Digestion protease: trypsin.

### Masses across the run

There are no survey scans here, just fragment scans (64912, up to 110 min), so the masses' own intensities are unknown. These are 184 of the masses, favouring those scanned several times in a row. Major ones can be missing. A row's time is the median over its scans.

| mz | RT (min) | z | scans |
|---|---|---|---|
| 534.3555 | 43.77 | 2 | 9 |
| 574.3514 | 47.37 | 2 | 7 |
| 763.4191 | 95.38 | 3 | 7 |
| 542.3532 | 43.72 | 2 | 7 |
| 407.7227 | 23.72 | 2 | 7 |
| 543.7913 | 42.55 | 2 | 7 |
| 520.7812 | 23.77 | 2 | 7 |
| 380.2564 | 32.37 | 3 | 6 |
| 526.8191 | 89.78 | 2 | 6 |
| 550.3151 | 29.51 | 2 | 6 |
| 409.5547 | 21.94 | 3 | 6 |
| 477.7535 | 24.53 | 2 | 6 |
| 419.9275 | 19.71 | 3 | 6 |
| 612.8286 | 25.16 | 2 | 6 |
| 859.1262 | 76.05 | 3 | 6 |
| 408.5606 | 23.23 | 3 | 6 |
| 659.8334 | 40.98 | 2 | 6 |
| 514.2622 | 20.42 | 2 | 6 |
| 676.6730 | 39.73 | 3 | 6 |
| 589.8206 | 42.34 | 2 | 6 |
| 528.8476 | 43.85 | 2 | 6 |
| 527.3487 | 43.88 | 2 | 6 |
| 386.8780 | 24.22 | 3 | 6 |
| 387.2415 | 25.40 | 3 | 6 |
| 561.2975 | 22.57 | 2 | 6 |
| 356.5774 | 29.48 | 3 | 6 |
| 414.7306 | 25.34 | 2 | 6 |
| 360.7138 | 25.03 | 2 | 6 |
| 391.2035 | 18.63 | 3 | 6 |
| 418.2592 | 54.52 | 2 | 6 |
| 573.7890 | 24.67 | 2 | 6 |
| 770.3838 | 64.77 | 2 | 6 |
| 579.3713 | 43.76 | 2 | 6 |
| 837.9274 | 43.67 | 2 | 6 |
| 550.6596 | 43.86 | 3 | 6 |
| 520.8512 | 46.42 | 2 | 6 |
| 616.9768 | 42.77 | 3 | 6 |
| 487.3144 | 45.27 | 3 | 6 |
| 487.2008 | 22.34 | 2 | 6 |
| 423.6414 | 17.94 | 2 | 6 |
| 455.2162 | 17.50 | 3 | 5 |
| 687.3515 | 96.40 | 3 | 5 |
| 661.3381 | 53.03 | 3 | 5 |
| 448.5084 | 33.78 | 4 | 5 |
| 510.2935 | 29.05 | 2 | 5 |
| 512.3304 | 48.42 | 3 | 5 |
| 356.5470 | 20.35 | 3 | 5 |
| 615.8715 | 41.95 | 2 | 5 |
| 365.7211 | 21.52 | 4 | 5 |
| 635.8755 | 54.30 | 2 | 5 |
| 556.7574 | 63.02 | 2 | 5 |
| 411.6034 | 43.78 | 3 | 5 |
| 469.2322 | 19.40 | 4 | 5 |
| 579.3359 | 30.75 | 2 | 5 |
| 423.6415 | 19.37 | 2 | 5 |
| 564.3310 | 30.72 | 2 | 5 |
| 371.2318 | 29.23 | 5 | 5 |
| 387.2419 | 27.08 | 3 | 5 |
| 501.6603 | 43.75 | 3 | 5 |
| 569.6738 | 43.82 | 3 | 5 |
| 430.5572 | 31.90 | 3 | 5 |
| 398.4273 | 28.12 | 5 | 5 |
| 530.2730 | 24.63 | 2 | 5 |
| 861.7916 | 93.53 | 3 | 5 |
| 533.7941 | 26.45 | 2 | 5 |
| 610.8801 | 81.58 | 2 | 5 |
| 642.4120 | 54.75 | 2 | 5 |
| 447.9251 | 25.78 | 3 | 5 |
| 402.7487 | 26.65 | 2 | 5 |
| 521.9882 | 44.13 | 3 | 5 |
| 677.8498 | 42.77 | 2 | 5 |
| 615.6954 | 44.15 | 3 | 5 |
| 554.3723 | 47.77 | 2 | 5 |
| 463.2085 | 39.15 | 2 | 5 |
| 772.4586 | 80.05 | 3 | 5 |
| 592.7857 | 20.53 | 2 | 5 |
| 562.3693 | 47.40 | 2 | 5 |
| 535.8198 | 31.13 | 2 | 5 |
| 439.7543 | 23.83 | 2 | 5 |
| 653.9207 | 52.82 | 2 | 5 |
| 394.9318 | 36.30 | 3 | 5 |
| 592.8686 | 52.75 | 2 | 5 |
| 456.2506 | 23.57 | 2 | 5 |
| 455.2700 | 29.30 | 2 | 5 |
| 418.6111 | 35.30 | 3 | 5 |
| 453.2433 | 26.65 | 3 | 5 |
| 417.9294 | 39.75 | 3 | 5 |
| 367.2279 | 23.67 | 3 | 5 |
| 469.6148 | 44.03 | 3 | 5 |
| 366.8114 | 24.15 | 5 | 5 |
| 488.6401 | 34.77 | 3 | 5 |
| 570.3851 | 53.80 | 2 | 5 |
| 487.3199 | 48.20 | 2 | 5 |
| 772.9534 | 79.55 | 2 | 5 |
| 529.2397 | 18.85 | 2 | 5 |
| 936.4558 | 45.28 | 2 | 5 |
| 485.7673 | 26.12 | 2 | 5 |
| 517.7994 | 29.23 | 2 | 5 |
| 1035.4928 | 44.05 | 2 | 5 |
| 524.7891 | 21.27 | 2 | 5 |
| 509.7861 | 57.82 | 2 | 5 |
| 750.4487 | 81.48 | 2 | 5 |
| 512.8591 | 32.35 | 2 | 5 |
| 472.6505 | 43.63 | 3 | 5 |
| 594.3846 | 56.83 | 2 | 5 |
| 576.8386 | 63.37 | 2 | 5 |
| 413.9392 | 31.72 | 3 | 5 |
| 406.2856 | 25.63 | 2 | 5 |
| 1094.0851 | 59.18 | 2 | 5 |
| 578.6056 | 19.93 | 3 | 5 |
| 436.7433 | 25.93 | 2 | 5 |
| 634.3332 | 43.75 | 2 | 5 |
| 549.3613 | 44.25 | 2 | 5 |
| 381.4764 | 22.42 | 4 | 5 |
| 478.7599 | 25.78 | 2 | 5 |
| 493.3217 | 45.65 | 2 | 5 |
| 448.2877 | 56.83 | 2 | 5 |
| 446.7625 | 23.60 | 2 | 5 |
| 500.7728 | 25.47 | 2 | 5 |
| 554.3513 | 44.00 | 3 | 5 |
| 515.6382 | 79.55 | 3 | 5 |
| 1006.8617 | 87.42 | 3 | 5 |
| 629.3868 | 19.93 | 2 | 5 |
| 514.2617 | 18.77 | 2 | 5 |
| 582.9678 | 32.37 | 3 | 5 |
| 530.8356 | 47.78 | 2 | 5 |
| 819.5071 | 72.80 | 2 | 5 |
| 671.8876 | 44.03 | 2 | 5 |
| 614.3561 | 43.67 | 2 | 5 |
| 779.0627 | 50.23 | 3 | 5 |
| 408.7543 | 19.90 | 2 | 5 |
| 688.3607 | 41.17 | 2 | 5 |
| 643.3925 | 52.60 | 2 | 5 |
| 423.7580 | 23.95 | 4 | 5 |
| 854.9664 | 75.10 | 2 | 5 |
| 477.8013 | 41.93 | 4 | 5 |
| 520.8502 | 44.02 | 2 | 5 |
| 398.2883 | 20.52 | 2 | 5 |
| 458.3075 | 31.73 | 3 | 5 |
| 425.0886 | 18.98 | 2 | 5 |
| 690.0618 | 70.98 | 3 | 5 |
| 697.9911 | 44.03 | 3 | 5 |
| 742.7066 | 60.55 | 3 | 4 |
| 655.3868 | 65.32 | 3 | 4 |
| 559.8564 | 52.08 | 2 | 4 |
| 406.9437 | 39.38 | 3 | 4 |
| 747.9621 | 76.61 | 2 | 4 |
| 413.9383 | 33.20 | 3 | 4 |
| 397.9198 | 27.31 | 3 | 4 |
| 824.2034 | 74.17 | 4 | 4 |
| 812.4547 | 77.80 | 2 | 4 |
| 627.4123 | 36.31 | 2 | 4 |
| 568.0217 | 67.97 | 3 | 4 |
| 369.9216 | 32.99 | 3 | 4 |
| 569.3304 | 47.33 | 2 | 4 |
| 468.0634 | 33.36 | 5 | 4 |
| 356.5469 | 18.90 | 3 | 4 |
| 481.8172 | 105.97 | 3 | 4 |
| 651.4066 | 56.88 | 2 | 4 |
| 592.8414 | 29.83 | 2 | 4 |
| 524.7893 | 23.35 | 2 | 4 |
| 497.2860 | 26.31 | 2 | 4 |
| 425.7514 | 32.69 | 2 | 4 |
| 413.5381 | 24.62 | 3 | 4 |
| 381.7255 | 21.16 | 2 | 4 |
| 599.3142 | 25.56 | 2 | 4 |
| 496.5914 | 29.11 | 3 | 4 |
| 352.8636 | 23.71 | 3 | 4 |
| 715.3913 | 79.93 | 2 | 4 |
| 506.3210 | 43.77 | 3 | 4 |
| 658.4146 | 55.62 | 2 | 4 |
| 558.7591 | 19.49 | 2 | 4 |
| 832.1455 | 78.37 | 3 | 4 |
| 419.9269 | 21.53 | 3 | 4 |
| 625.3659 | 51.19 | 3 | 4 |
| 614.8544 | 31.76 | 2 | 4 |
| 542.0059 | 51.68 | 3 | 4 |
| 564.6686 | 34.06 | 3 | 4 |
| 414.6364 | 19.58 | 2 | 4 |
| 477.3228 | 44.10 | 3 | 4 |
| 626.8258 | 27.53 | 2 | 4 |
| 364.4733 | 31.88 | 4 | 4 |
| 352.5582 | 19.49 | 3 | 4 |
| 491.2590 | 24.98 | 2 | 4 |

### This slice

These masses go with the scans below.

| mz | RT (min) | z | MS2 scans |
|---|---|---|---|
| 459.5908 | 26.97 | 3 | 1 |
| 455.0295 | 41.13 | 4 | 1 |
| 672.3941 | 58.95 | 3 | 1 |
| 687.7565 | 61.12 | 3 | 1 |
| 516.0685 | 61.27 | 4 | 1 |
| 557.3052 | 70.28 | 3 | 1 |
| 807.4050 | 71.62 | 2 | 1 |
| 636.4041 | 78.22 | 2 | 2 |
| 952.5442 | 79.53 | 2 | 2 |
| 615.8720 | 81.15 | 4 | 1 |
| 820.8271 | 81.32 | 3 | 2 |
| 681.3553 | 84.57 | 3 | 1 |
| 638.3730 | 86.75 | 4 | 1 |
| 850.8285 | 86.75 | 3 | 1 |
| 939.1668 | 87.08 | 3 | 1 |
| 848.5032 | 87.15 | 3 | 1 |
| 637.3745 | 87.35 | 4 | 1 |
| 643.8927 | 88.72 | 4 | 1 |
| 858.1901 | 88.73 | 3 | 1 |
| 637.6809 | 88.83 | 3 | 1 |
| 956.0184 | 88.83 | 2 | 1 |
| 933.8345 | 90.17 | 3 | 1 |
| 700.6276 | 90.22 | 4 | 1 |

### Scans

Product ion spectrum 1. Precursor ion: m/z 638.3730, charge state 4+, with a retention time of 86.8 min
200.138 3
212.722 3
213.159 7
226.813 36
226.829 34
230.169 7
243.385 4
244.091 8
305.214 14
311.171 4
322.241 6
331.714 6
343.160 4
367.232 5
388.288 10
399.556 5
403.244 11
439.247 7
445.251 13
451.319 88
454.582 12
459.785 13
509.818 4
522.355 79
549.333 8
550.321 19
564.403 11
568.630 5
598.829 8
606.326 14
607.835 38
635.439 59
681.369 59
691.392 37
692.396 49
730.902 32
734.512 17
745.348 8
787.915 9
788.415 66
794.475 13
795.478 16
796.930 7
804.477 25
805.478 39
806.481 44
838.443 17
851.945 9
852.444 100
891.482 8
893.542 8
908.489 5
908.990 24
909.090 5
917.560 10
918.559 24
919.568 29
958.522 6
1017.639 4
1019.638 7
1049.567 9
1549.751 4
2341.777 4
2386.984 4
Putative peptide: (+304.21)-W(+3.99)DGK(+304.21)DFVDQLVLAK(+304.21), moderate, 70%
Fragment annotation:
m/z 213.159: internal LV
m/z 244.091: internal DQ
m/z 305.214: cleaved tag
m/z 343.160: internal VDQ
m/z 451.319: y1
m/z 522.355: y2
m/z 550.321: b4^2+
m/z 598.829: b5-H2O^2+
m/z 607.835: b5^2+
m/z 635.439: y3
m/z 681.369: b6^2+
m/z 730.902: b7^2+
m/z 734.512: y4
m/z 788.415: b8^2+
m/z 794.475: internal K(+304.21)DFV
m/z 852.444: b9^2+
m/z 908.990: b10^2+
m/z 958.522: b11^2+

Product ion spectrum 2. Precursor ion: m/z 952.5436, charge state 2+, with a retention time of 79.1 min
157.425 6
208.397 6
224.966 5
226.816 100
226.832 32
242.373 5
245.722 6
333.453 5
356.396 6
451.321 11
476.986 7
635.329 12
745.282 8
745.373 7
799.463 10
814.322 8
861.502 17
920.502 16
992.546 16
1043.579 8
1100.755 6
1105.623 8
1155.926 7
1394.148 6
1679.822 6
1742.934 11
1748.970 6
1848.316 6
Putative peptide: (+304.21)-NSELLMLGQYK(+304.21), very strong, 99%
Fragment annotation:
m/z 451.321: y1
m/z 635.329: b3
m/z 799.463: y4
m/z 861.502: b5
m/z 992.546: b6
m/z 1043.579: y6
m/z 1105.623: b7

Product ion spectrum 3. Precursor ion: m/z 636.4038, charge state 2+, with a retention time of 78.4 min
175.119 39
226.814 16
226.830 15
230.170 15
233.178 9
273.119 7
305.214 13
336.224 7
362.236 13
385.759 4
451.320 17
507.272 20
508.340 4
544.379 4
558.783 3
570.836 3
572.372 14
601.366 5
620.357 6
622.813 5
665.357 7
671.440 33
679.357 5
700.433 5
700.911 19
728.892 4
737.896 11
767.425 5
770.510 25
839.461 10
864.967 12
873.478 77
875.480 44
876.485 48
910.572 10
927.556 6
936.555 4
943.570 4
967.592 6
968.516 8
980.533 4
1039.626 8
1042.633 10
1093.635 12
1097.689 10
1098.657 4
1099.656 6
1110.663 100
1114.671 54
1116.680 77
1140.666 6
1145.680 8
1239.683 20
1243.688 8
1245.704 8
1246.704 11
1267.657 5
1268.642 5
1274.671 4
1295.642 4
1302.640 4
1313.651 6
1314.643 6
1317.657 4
Putative peptide: (+304.21)-GPLVVLVDR, very strong, 99%
Fragment annotation:
m/z 175.119: y1
m/z 273.119: y2-NH3
m/z 305.214: cleaved tag
m/z 362.236: b1
m/z 544.379: a3
m/z 572.372: b3
m/z 601.366: y5
m/z 671.440: b4
m/z 700.433: y6
m/z 770.510: b5
m/z 910.572: y8
m/z 1097.689: b8

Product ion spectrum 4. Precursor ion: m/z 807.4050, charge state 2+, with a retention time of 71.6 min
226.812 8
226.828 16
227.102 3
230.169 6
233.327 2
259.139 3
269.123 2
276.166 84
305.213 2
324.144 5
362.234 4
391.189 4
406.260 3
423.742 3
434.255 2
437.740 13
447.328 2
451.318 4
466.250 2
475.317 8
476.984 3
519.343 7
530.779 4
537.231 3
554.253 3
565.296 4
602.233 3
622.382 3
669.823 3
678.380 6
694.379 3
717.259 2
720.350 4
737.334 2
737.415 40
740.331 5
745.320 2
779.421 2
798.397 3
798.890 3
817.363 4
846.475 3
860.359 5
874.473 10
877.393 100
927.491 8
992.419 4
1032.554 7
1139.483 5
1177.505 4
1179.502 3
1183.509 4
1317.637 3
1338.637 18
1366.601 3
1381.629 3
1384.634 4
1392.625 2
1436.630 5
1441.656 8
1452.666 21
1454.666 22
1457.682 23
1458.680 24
Putative peptide: (+304.21)-GLFDHWYDTR, very strong, 99%
Fragment annotation:
m/z 259.139: y2-NH3
m/z 276.166: y2
m/z 305.213: cleaved tag
m/z 324.144: internal HW
m/z 362.234: b1
m/z 391.189: y3
m/z 437.740: b5^2+
m/z 447.328: a2
m/z 475.317: b2
m/z 530.779: b6^2+
m/z 537.231: y4-NH3
m/z 554.253: y4
m/z 602.233: internal DHWY
m/z 622.382: b3
m/z 669.823: b8^2+
m/z 720.350: b9^2+
m/z 737.415: b4
m/z 740.331: y5
m/z 798.397: prec-H2O^2+
m/z 798.890: prec-NH3^2+
m/z 846.475: a5
m/z 860.359: y6-NH3
m/z 874.473: b5
m/z 877.393: y6
m/z 992.419: y7
m/z 1139.483: y8
m/z 1338.637: b8

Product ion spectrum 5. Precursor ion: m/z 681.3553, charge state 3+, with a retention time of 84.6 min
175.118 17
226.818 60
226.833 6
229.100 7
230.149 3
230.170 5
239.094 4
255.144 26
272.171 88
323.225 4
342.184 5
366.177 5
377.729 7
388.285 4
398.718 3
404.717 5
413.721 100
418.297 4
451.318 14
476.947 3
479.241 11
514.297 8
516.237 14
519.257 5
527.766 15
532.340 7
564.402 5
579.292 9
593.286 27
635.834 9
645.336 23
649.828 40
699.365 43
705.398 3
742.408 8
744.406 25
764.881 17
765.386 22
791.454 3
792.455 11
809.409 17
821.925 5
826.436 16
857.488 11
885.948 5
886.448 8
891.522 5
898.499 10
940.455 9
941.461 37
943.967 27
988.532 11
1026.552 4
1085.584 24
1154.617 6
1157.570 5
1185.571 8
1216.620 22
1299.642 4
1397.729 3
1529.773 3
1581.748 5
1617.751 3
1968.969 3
Putative peptide: (+304.21)-RYSDMPMLVMLEPR, very strong, 99%
Fragment annotation:
m/z 175.118: y1
m/z 229.100: internal MP
m/z 255.144: y2-NH3
m/z 272.171: y2
m/z 342.184: internal PML
m/z 404.717: b4-H2O^2+
m/z 413.721: b4^2+
m/z 479.241: b5^2+
m/z 514.297: y4
m/z 519.257: b6-NH3^2+
m/z 527.766: b6^2+
m/z 593.286: b7^2+
m/z 645.336: y5
m/z 649.828: b8^2+
m/z 699.365: b9^2+
m/z 744.406: y6
m/z 764.881: b10^2+
m/z 765.386: b10^2+ isotope
m/z 809.409: b4-NH3
m/z 826.436: b4
m/z 857.488: y7
m/z 885.948: b12^2+
m/z 886.448: b12^2+ isotope
m/z 940.455: b5-NH3
m/z 988.532: y8
m/z 1085.584: y9
m/z 1157.570: a7
m/z 1185.571: b7
m/z 1216.620: y10
m/z 1397.729: b9
m/z 1581.748: y13

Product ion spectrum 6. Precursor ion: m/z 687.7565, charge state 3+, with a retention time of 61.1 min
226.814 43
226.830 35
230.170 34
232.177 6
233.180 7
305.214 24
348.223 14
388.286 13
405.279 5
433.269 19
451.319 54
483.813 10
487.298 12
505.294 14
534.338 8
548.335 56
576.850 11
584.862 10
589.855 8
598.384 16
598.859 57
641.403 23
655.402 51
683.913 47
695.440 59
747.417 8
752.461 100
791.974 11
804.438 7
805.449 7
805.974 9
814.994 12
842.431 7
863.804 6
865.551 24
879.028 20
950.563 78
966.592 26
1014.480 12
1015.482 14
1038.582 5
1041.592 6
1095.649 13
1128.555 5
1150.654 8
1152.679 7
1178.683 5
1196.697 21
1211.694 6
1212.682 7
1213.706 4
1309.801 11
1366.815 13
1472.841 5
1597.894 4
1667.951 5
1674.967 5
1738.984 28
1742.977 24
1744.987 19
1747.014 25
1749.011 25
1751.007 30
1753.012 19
Putative peptide: (+304.21)-QK(+304.21)TETLGPFK(+304.21), very strong, 99%
Fragment annotation:
m/z 305.214: cleaved tag
m/z 348.223: y3^2+
m/z 405.279: a1
m/z 433.269: b1
m/z 451.319: y1
m/z 483.813: b3^2+
m/z 548.335: b4^2+
m/z 589.855: b5-H2O^2+
m/z 598.384: y2
m/z 598.859: b5^2+
m/z 655.402: b6^2+
m/z 683.913: b7^2+
m/z 695.440: y3
m/z 752.461: y4
m/z 805.974: b9^2+
m/z 814.994: y9^2+
m/z 865.551: y5
m/z 966.592: y6
m/z 1309.801: b6
m/z 1366.815: b7
Likely interfering peptide: (+304.21)-AEIEGEIGDSHMGLAAR [z=3] - y5 487.298, b2 505.294, b4 747.417, b5 804.438, y8 842.431, y10 1014.480

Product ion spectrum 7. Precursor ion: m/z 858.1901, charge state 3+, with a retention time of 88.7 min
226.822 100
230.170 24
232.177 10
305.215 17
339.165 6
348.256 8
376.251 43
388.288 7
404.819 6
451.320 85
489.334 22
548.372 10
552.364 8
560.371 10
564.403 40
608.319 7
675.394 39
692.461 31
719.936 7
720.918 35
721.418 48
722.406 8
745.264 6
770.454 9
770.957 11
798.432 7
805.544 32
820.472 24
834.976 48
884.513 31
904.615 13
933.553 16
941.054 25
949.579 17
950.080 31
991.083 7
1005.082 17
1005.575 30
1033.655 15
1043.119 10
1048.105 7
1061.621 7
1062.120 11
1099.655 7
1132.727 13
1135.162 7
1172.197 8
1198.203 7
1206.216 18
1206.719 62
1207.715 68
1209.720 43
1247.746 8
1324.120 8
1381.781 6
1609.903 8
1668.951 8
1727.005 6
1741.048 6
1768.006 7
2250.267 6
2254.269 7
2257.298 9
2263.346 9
Putative peptide: (+304.21)-ALADFAK(+304.21)DVEVLQIK(+304.21), very strong, 99%
Fragment annotation:
m/z 305.215: cleaved tag
m/z 348.256: a1
m/z 376.251: b1
m/z 451.320: y1
m/z 489.334: b2
m/z 560.371: b3
m/z 564.403: y2
m/z 675.394: b4
m/z 692.461: y3
m/z 720.918: b8^2+
m/z 721.418: b8^2+ isotope
m/z 770.454: b9^2+
m/z 770.957: b9^2+ isotope
m/z 805.544: y4
m/z 834.976: b10^2+
m/z 884.513: b11^2+
m/z 904.615: y5
m/z 941.054: b12^2+
m/z 949.579: y11^2+
m/z 950.080: y11^2+ isotope
m/z 1005.082: b13^2+
m/z 1005.575: b13^2+ isotope
m/z 1033.655: y6
m/z 1061.621: b14^2+
m/z 1062.120: b14^2+ isotope
m/z 1132.727: y7
m/z 1247.746: y8
m/z 1668.951: b10
m/z 1768.006: b11

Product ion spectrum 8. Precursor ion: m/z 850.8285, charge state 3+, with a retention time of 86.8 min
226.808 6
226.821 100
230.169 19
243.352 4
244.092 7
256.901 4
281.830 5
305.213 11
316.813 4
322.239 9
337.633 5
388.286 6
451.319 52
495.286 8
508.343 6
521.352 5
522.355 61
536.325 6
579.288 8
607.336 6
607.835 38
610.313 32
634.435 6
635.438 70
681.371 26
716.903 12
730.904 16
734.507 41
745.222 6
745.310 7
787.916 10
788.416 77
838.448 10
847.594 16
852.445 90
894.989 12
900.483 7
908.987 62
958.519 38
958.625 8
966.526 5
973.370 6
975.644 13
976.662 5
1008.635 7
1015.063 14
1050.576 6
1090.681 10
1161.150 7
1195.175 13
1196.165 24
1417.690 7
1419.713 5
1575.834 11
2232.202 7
Putative peptide: (+304.21)-W(+3.99)DGK(+304.21)DFVDQLVLAK(+304.21), strong, 90%
Fragment annotation:
m/z 244.092: internal DQ
m/z 305.213: cleaved tag
m/z 451.319: y1
m/z 495.286: b1
m/z 522.355: y2
m/z 607.835: b5^2+
m/z 610.313: b2
m/z 635.438: y3
m/z 681.371: b6^2+
m/z 730.904: b7^2+
m/z 734.507: y4
m/z 788.416: b8^2+
m/z 847.594: y5
m/z 852.445: b9^2+
m/z 908.987: b10^2+
m/z 958.519: b11^2+
m/z 958.625: y6-NH3
m/z 975.644: y6
m/z 1015.063: b12^2+
m/z 1050.576: b13^2+
m/z 1090.681: y7
m/z 1575.834: b8

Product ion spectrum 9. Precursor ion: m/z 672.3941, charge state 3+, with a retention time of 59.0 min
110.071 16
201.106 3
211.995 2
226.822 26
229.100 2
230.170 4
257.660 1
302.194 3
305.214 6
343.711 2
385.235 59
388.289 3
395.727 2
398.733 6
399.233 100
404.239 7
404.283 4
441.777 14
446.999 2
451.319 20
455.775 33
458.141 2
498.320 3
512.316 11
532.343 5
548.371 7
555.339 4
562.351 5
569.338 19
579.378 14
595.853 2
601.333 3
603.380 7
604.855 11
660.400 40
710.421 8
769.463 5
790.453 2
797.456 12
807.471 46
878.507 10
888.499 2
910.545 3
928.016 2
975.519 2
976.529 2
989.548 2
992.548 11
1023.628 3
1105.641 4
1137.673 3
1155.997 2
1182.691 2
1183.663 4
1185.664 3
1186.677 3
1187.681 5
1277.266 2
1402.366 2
Putative peptide: (+304.21)-VQAGHLINAPMQK(+304.21), very strong, 99%
Fragment annotation:
m/z 110.071: imm(H)
m/z 201.106: internal PM-CO
m/z 229.100: internal PM
m/z 305.214: cleaved tag
m/z 395.727: y4-NH3^2+
m/z 399.233: b5^2+
m/z 404.239: y4^2+
m/z 404.283: b1
m/z 451.319: y1
m/z 455.775: b6^2+
m/z 512.316: b7^2+
m/z 532.343: b2
m/z 562.351: y2-NH3
m/z 569.338: b8^2+
m/z 579.378: y2
m/z 595.853: b9-H2O^2+
m/z 603.380: b3
m/z 604.855: b9^2+
m/z 660.400: b4
m/z 710.421: y3
m/z 769.463: a5
m/z 797.456: b5
m/z 807.471: y4
m/z 878.507: y5
m/z 910.545: b6
m/z 975.519: y6-NH3
m/z 976.529: y6-NH3 isotope
m/z 992.548: y6
m/z 1023.628: b7
m/z 1105.641: y7
m/z 1137.673: b8

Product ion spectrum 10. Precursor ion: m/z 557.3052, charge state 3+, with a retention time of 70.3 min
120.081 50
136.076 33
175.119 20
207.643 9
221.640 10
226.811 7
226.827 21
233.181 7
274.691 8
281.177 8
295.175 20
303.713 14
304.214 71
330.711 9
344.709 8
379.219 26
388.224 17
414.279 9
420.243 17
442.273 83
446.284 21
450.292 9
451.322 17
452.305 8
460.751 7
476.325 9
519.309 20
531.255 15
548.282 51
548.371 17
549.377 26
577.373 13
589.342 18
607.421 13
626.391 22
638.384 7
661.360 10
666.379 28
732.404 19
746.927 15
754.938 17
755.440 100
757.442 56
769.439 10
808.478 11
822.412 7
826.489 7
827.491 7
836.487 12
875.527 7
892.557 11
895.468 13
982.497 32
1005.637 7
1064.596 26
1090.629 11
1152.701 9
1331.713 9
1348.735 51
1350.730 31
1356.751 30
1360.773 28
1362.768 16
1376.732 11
Putative peptide: (+304.21)-HFVSYAIPFER, very strong, 99%
Fragment annotation:
m/z 120.081: imm(F)
m/z 136.076: imm(Y)
m/z 175.119: y1
m/z 221.640: b1^2+
m/z 295.175: b2^2+
m/z 344.709: b3^2+
m/z 379.219: b4-H2O^2+
m/z 388.224: b4^2+
m/z 414.279: a1
m/z 442.273: b1
m/z 460.751: b5-H2O^2+
m/z 531.255: y4-NH3
m/z 548.282: y4
m/z 589.342: b2
m/z 661.360: y5
m/z 732.404: y6
m/z 895.468: y7
m/z 982.497: y8
m/z 1348.735: b9-H2O
Likely interfering peptide: (+304.21)-DVFLGLDK(+304.21)R [z=3] - b2 519.309, y2 607.421, b3 666.379, b5 836.487, y5 892.557, y6 1005.637, b7 1064.596, y7 1152.701

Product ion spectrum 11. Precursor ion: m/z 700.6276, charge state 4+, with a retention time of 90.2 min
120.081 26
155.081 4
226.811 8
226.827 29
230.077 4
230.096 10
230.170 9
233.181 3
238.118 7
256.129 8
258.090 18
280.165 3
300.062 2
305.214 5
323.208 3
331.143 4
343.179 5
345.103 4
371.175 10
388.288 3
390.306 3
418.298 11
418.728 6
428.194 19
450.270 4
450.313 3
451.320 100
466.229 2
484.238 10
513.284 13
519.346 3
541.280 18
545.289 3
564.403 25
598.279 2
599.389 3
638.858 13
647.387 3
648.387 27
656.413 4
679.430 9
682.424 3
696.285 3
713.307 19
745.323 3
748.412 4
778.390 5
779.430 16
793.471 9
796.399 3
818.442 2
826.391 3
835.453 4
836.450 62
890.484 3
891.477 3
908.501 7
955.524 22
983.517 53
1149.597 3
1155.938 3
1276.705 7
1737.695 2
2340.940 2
Putative peptide: (+304.21)-LTEMGFPC(+57.02)IGLPGTIDNDIK(+304.21), very strong, 99%
Fragment annotation:
m/z 120.081: imm(F)
m/z 155.081: internal PG
m/z 230.077: internal DN
m/z 230.096: internal PC(+57.02)-CO
m/z 238.118: internal PGT-H2O
m/z 256.129: internal PGT
m/z 258.090: internal PC(+57.02)
m/z 305.214: cleaved tag
m/z 331.143: internal C(+57.02)IG
m/z 345.103: internal DND
m/z 371.175: internal PC(+57.02)I
m/z 390.306: a1
m/z 418.298: b1
m/z 428.194: internal PC(+57.02)IG
m/z 451.320: y1
m/z 484.238: internal PGTID
m/z 519.346: b2
m/z 541.280: internal PC(+57.02)IGL
m/z 564.403: y2
m/z 598.279: internal PGTIDN
m/z 638.858: y9^2+
m/z 648.387: b3
m/z 679.430: y3
m/z 779.430: b4
m/z 793.471: y4
m/z 818.442: b5-H2O
m/z 836.450: b5
m/z 890.484: y5-H2O
m/z 891.477: y5-NH3
m/z 908.501: y5
m/z 955.524: a6
m/z 983.517: b6
m/z 1276.705: y9

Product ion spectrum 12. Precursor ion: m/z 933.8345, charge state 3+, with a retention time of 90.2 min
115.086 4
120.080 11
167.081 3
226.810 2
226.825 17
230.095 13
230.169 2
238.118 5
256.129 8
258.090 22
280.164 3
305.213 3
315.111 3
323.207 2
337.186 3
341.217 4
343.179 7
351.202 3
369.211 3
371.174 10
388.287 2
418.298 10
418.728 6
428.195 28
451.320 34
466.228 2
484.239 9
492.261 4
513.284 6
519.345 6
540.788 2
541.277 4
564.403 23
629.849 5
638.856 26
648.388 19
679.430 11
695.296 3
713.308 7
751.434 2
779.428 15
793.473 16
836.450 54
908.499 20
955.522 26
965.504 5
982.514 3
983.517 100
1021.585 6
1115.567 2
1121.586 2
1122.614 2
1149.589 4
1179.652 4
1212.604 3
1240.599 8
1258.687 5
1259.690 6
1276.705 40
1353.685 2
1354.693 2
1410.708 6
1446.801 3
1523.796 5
The same neutral mass as scan 11, at another charge and at about the same time. Recurring here: scan 11's b6, y1, y2, y3, y4, y5, y9 and y9^2+.
Putative peptide: (+304.21)-LTEMGFPC(+57.02)IGLPGTIDNDIK(+304.21), very strong, 99%
Fragment annotation:
m/z 120.080: imm(F)
m/z 230.095: internal PC(+57.02)-CO
m/z 238.118: internal PGT-H2O
m/z 256.129: internal PGT
m/z 258.090: internal PC(+57.02)
m/z 305.213: cleaved tag
m/z 369.211: internal LPGT
m/z 371.174: internal PC(+57.02)I
m/z 418.298: b1
m/z 428.195: internal PC(+57.02)IG
m/z 451.320: y1
m/z 484.239: internal PGTID
m/z 519.345: b2
m/z 541.277: internal PC(+57.02)IGL
m/z 564.403: y2
m/z 629.849: y9-H2O^2+
m/z 638.856: y9^2+
m/z 648.388: b3
m/z 679.430: y3
m/z 751.434: a4
m/z 779.428: b4
m/z 793.473: y4
m/z 836.450: b5
m/z 908.499: y5
m/z 955.522: a6
m/z 965.504: b6-H2O
m/z 983.517: b6
m/z 1021.585: y6
m/z 1179.652: y8
m/z 1212.604: a8
m/z 1240.599: b8
m/z 1258.687: y9-H2O
m/z 1259.690: y9-H2O isotope
m/z 1276.705: y9
m/z 1353.685: b9
m/z 1354.693: b9 isotope
m/z 1410.708: b10
m/z 1446.801: y11
m/z 1523.796: b11

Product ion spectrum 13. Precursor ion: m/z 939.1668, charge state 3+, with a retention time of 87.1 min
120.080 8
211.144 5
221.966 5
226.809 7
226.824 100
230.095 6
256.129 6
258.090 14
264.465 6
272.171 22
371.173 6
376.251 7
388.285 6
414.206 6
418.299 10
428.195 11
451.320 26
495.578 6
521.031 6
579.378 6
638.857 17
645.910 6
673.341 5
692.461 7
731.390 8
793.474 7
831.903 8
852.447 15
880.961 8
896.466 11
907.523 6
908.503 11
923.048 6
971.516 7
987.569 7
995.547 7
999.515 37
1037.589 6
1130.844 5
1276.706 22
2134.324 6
Against scan 12, this peptide measures about 16.00 Da heavier. The peaks in common include that scan's b1, y1, y4, y5, y9 and y9^2+. Shifted by that mass: scan 12's b5 to 852.447, b6 to 999.515.
Putative peptide: (+304.21)-LTEM(+15.99)GFPC(+57.02)IGLPGTIDNDIK(+304.21), strong, 90%
Fragment annotation:
m/z 120.080: imm(F)
m/z 256.129: internal PGT
m/z 371.173: internal PC(+57.02)I
m/z 418.299: b1
m/z 428.195: internal PC(+57.02)IG
m/z 451.320: y1
m/z 638.857: y9^2+
m/z 793.474: y4
m/z 852.447: b5
m/z 908.503: y5
m/z 971.516: a6
m/z 999.515: b6
m/z 1276.706: y9

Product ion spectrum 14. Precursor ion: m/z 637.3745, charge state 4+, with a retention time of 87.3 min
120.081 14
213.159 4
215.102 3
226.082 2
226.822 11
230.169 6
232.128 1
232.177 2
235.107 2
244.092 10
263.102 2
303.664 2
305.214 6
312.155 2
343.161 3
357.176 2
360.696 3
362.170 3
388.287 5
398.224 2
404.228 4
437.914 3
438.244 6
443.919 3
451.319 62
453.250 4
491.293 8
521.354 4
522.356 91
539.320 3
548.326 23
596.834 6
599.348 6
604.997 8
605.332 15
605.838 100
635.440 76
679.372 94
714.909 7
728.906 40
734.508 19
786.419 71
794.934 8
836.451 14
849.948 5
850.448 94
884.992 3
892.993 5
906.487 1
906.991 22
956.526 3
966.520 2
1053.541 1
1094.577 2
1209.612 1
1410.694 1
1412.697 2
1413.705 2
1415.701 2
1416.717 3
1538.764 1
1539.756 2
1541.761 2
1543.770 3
Compared with scan 8, this peptide measures about 3.99 Da lighter. The peaks in common include that scan's y1, y2, y3 and y4. Moved by the same mass, divided by the ion's charge: that scan's b1 to 491.293, b5^2+ to 605.838, b6^2+ to 679.372, b7^2+ to 728.906, b8^2+ to 786.419.
Putative peptide: (+304.21)-WDGK(+304.21)DFVDQLVLAK(+304.21), very strong, 99%
Fragment annotation:
m/z 120.081: imm(F)
m/z 213.159: internal LV
m/z 215.102: internal VD
m/z 235.107: internal DF-CO
m/z 244.092: internal DQ
m/z 263.102: internal DF
m/z 305.214: cleaved tag
m/z 343.161: internal VDQ
m/z 357.176: internal DQL
m/z 362.170: internal DFV
m/z 451.319: y1
m/z 491.293: b1
m/z 522.356: y2
m/z 539.320: b4-H2O^2+
m/z 548.326: b4^2+
m/z 596.834: b5-H2O^2+
m/z 605.838: b5^2+
m/z 635.440: y3
m/z 679.372: b6^2+
m/z 728.906: b7^2+
m/z 734.508: y4
m/z 786.419: b8^2+
m/z 850.448: b9^2+
m/z 906.991: b10^2+
m/z 956.526: b11^2+

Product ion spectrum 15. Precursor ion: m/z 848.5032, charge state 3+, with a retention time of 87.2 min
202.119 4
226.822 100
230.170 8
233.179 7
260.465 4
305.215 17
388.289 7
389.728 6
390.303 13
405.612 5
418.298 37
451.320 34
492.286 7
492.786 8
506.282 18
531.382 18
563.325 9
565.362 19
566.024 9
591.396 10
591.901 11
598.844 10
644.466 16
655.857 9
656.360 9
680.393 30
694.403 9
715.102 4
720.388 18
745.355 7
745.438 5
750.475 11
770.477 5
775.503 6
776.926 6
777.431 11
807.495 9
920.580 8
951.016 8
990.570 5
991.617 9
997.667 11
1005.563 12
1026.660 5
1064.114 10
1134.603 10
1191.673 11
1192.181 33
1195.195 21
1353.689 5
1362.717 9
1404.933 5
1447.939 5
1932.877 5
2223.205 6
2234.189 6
Putative peptide: (+304.21)-ILLMDDEIDALK(+304.21)NK(+304.21), very strong, 99%
Fragment annotation:
m/z 305.215: cleaved tag
m/z 390.303: a1
m/z 418.298: b1
m/z 451.320: y1
m/z 531.382: b2
m/z 565.362: y2
m/z 591.396: y5^2+
m/z 591.901: y5^2+ isotope
m/z 644.466: b3
m/z 775.503: b4
m/z 997.667: y3
m/z 1005.563: b6
m/z 1134.603: b7
m/z 1362.717: b9

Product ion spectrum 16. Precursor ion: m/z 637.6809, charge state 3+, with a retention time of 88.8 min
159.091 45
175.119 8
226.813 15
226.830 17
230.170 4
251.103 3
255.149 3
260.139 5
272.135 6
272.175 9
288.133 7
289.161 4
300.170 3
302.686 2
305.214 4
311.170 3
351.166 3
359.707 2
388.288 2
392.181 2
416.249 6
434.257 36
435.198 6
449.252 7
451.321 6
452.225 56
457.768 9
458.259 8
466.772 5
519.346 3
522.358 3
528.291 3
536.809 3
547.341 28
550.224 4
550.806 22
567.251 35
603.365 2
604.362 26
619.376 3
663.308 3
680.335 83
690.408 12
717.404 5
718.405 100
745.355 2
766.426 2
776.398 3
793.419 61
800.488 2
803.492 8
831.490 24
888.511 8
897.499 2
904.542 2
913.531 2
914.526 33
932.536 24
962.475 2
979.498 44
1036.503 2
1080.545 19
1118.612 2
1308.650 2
Putative peptide: (+304.21)-EIGNLTWILDYNR, very strong, 99%
Fragment annotation:
m/z 159.091: imm(W)
m/z 175.119: y1
m/z 260.139: internal TW-CO
m/z 272.135: y2-NH3
m/z 272.175: internal WI-CO
m/z 288.133: internal TW
m/z 289.161: y2
m/z 300.170: internal WI
m/z 305.214: cleaved tag
m/z 392.181: internal LDY
m/z 434.257: b1
m/z 435.198: y3-NH3
m/z 452.225: y3
m/z 519.346: a2
m/z 547.341: b2
m/z 550.224: y4-NH3
m/z 567.251: y4
m/z 604.362: b3
m/z 663.308: y5-NH3
m/z 680.335: y5
m/z 690.408: a4
m/z 718.405: b4
m/z 776.398: y6-NH3
m/z 793.419: y6
m/z 803.492: a5
m/z 831.490: b5
m/z 904.542: a6
m/z 914.526: b6-H2O
m/z 932.536: b6
m/z 962.475: y7-NH3
m/z 979.498: y7
m/z 1080.545: y8
m/z 1118.612: b7

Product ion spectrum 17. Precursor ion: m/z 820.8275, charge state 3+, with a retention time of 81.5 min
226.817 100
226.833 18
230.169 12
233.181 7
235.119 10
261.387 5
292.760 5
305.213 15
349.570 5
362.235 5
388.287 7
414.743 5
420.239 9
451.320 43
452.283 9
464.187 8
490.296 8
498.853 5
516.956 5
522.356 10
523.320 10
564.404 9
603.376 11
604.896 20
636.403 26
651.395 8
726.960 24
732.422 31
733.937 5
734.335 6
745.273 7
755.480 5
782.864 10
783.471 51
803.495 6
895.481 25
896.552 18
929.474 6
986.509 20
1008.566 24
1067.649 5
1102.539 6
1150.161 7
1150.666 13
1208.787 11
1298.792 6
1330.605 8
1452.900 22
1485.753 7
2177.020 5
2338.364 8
Putative peptide: (+304.21)-GQIEYIPFPDK(+304.21)LK(+304.21), very strong, 99%
Fragment annotation:
m/z 305.213: cleaved tag
m/z 362.235: b1
m/z 451.320: y1
m/z 490.296: b2
m/z 498.853: y3^2+
m/z 564.404: y2
m/z 603.376: b3
m/z 604.896: y5^2+
m/z 726.960: y7^2+
m/z 732.422: b4
m/z 895.481: b5
m/z 1008.566: b6
m/z 1208.787: y5
m/z 1452.900: y7

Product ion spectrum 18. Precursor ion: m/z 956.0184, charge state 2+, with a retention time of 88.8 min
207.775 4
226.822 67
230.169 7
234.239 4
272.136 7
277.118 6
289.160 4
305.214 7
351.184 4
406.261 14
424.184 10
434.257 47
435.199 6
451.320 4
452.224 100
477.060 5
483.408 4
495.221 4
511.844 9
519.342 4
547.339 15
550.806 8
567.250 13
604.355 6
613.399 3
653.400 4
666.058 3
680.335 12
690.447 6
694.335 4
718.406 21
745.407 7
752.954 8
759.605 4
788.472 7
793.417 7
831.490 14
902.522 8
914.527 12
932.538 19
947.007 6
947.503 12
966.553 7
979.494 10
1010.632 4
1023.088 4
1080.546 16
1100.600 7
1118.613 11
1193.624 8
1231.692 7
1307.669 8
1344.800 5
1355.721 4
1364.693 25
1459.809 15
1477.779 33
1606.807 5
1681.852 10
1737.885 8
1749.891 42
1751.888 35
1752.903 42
Same neutral mass as scan 16, in a different charge state and at about the same time. Shared peaks include scan 16's b7, y2, y3, y4, y5, y6, y7 and y8.
Putative peptide: (+304.21)-EIGNLTWILDYNR, very strong, 99%
Fragment annotation:
m/z 272.136: y2-NH3
m/z 289.160: y2
m/z 305.214: cleaved tag
m/z 406.261: a1
m/z 434.257: b1
m/z 435.199: y3-NH3
m/z 452.224: y3
m/z 519.342: a2
m/z 547.339: b2
m/z 567.250: y4
m/z 604.355: b3
m/z 680.335: y5
m/z 718.406: b4
m/z 793.417: y6
m/z 831.490: b5
m/z 914.527: b6-H2O
m/z 932.538: b6
m/z 947.007: prec-H2O^2+
m/z 947.503: prec-NH3^2+
m/z 979.494: y7
m/z 1080.546: y8
m/z 1100.600: b7-H2O
m/z 1118.613: b7
m/z 1193.624: y9
m/z 1231.692: b8
m/z 1307.669: y10
m/z 1364.693: y11
m/z 1459.809: b10
m/z 1477.779: y12

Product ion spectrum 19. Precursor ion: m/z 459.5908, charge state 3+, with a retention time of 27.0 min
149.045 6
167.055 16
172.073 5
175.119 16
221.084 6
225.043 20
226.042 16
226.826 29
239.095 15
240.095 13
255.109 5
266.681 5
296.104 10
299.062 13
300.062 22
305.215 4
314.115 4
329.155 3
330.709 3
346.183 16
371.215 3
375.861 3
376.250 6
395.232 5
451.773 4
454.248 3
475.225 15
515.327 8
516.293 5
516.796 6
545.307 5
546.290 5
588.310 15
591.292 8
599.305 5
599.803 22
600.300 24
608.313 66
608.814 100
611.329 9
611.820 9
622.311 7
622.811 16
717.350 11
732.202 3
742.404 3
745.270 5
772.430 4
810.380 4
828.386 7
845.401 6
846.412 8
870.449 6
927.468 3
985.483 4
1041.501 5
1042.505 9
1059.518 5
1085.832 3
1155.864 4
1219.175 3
Putative peptide: (+304.21)-ARQELEGNR, very strong, 99%
Fragment annotation:
m/z 175.119: y1
m/z 266.681: b2^2+
m/z 305.215: cleaved tag
m/z 329.155: y3-NH3
m/z 330.709: b3^2+
m/z 346.183: y3
m/z 376.250: b1
m/z 395.232: b4^2+
m/z 451.773: b5^2+
m/z 475.225: y4
m/z 515.327: b2-NH3
m/z 516.293: b6^2+
m/z 516.796: b6^2+ isotope
m/z 588.310: y5
m/z 717.350: y6
m/z 772.430: b4-NH3
m/z 828.386: y7-NH3
m/z 845.401: y7

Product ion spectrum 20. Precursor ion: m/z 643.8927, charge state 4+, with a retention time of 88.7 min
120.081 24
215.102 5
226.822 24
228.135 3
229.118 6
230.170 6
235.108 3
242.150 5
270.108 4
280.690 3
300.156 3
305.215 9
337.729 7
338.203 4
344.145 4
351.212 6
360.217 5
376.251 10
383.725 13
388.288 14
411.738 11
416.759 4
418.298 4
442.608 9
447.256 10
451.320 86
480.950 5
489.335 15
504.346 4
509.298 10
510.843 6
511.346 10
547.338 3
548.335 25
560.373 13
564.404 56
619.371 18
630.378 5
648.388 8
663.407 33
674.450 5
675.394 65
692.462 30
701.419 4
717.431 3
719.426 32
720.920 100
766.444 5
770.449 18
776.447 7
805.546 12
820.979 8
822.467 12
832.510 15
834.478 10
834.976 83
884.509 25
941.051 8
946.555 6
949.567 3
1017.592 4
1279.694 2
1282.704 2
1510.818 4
The same neutral mass as scan 7, at another charge and at about the same time. Recurring here: scan 7's b9^2+, b10^2+, b11^2+, b12^2+, y1, y2, y3 and y4.
Putative peptide: (+304.21)-ALADFAK(+304.21)DVEVLQIK(+304.21), very strong, 99%
Fragment annotation:
m/z 120.081: imm(F)
m/z 215.102: internal DV
m/z 229.118: internal VE
m/z 242.150: internal LQ
m/z 300.156: internal LAD
m/z 305.215: cleaved tag
m/z 344.145: internal DVE
m/z 376.251: b1
m/z 451.320: y1
m/z 489.335: b2
m/z 504.346: internal AK(+304.21)
m/z 548.335: internal K(+304.21)D
m/z 560.373: b3
m/z 564.404: y2
m/z 619.371: internal AK(+304.21)D
m/z 663.407: b7^2+
m/z 674.450: y3-H2O
m/z 675.394: b4
m/z 692.462: y3
m/z 720.920: b8^2+
m/z 766.444: internal DFAK(+304.21)
m/z 770.449: b9^2+
m/z 776.447: internal K(+304.21)DVE
m/z 805.546: y4
m/z 822.467: b5
m/z 834.976: b10^2+
m/z 884.509: b11^2+
m/z 941.051: b12^2+

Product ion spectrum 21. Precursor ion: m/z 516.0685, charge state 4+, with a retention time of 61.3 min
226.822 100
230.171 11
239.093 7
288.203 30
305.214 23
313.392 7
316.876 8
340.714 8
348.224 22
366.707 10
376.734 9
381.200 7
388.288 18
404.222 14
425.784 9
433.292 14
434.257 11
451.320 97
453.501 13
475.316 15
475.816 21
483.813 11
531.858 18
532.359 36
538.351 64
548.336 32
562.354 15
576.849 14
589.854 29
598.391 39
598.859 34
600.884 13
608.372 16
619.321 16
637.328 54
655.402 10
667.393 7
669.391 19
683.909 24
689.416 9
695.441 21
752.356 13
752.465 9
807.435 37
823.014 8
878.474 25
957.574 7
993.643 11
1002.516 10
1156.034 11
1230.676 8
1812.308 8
The same neutral mass as scan 6, at another charge and at about the same time. Recurring here: that scan's b5^2+, b6^2+, b7^2+, y1, y2, y3, y3^2+ and y4.
Putative peptide: (+304.21)-QK(+304.21)TETLGPFK(+304.21), very strong, 99%
Fragment annotation:
m/z 305.214: cleaved tag
m/z 348.224: y3^2+
m/z 376.734: y4^2+
m/z 433.292: b2^2+
m/z 451.320: y1
m/z 483.813: b3^2+
m/z 548.336: b4^2+
m/z 589.854: b5-H2O^2+
m/z 598.391: y2
m/z 598.859: b5^2+
m/z 655.402: b6^2+
m/z 683.909: b7^2+
m/z 695.441: y3
m/z 752.465: y4
Likely interfering peptide: (+304.21)-GMGSLGAMSK(+304.21) [z=3] - y2 538.351, b4 637.328, y3 669.391, b6 807.435, b7 878.474

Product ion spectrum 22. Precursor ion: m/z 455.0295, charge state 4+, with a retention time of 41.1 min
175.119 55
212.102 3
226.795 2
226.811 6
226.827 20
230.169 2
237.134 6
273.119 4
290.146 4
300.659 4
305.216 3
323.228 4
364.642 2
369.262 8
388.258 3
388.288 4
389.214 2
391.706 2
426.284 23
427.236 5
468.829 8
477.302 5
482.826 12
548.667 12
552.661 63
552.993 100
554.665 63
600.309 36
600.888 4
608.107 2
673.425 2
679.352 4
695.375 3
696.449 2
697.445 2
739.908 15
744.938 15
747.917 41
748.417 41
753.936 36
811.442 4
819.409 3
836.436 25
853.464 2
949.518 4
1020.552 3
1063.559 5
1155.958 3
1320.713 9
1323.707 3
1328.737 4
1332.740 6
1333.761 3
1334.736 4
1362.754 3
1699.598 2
Putative peptide: (+304.21)-K(+304.21)NLPRPNVDR, very strong, 99%
Fragment annotation:
m/z 175.119: y1
m/z 273.119: y2-NH3
m/z 290.146: y2
m/z 300.659: y5^2+
m/z 305.216: cleaved tag
m/z 369.262: b1^2+
m/z 389.214: y3
m/z 426.284: b2^2+
m/z 427.236: y7^2+
m/z 482.826: b3^2+
m/z 600.309: y5
m/z 600.888: b5-NH3^2+
m/z 679.352: internal PRPNVD
m/z 836.436: y7-NH3
m/z 853.464: y7
m/z 949.518: y8-NH3
m/z 1063.559: y9-NH3

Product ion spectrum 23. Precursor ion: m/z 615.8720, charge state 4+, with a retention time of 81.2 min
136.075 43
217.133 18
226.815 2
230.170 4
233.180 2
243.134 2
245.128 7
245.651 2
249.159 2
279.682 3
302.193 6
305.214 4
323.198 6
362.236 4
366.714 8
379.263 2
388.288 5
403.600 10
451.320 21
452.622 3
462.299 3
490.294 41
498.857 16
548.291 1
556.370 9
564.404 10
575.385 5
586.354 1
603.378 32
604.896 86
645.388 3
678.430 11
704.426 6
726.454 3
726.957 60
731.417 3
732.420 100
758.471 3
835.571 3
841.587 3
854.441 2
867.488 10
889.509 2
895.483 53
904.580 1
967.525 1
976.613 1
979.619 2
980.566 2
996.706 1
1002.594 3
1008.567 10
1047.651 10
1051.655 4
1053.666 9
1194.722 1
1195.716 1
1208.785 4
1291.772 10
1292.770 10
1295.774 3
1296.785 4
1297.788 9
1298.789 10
Same neutral mass as scan 17, at another charge and at about the same time. Recurring here: that scan's b5, b6, y1, y2, y3^2+, y5, y5^2+ and y7^2+.
Putative peptide: (+304.21)-GQIEYIPFPDK(+304.21)LK(+304.21), very strong, 99%
Fragment annotation:
m/z 136.075: imm(Y)
m/z 217.133: internal PF-CO
m/z 243.134: internal IE
m/z 245.128: internal PF
m/z 305.214: cleaved tag
m/z 362.236: b1
m/z 403.600: y5^3+
m/z 451.320: y1
m/z 452.622: y6^3+
m/z 462.299: a2
m/z 490.294: b2
m/z 498.857: y3^2+
m/z 556.370: y4^2+
m/z 564.404: y2
m/z 575.385: a3
m/z 586.354: b3-NH3
m/z 603.378: b3
m/z 604.896: y5^2+
m/z 645.388: internal PDK(+304.21)
m/z 678.430: y6^2+
m/z 704.426: a4
m/z 726.957: y7^2+
m/z 732.420: b4
m/z 758.471: internal PDK(+304.21)L
m/z 867.488: a5
m/z 889.509: internal PFPDK(+304.21)
m/z 895.483: b5
m/z 980.566: a6
m/z 996.706: y3
m/z 1002.594: internal PFPDK(+304.21)L
m/z 1008.567: b6
m/z 1208.785: y5

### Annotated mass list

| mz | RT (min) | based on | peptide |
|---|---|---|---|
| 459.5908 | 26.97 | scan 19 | (+304.21)-ARQELEGNR |
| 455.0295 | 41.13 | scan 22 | (+304.21)-K(+304.21)NLPRPNVDR |
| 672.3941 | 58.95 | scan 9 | (+304.21)-VQAGHLINAPMQK(+304.21) |
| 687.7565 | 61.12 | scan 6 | (+304.21)-QK(+304.21)TETLGPFK(+304.21) |
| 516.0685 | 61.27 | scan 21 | (+304.21)-QK(+304.21)TETLGPFK(+304.21) |
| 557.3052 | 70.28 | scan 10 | (+304.21)-HFVSYAIPFER |
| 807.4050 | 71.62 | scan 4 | (+304.21)-GLFDHWYDTR |
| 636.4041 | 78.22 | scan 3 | (+304.21)-GPLVVLVDR |
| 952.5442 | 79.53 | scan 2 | (+304.21)-NSELLMLGQYK(+304.21) |
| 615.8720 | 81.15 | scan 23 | (+304.21)-GQIEYIPFPDK(+304.21)LK(+304.21) |
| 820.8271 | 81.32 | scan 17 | (+304.21)-GQIEYIPFPDK(+304.21)LK(+304.21) |
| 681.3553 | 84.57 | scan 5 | (+304.21)-RYSDMPMLVMLEPR |
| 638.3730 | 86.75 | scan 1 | (+304.21)-W(+3.99)DGK(+304.21)DFVDQLVLAK(+304.21) (uncertain) |
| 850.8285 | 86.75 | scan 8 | (+304.21)-W(+3.99)DGK(+304.21)DFVDQLVLAK(+304.21) |
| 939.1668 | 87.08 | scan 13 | (+304.21)-LTEM(+15.99)GFPC(+57.02)IGLPGTIDNDIK(+304.21) |
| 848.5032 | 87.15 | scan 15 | (+304.21)-ILLMDDEIDALK(+304.21)NK(+304.21) |
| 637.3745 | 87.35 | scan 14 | (+304.21)-WDGK(+304.21)DFVDQLVLAK(+304.21) |
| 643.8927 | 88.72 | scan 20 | (+304.21)-ALADFAK(+304.21)DVEVLQIK(+304.21) |
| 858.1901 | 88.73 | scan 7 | (+304.21)-ALADFAK(+304.21)DVEVLQIK(+304.21) |
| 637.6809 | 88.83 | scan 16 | (+304.21)-EIGNLTWILDYNR |
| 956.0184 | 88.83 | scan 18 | (+304.21)-EIGNLTWILDYNR |
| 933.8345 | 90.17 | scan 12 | (+304.21)-LTEMGFPC(+57.02)IGLPGTIDNDIK(+304.21) |
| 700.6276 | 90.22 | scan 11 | (+304.21)-LTEMGFPC(+57.02)IGLPGTIDNDIK(+304.21) |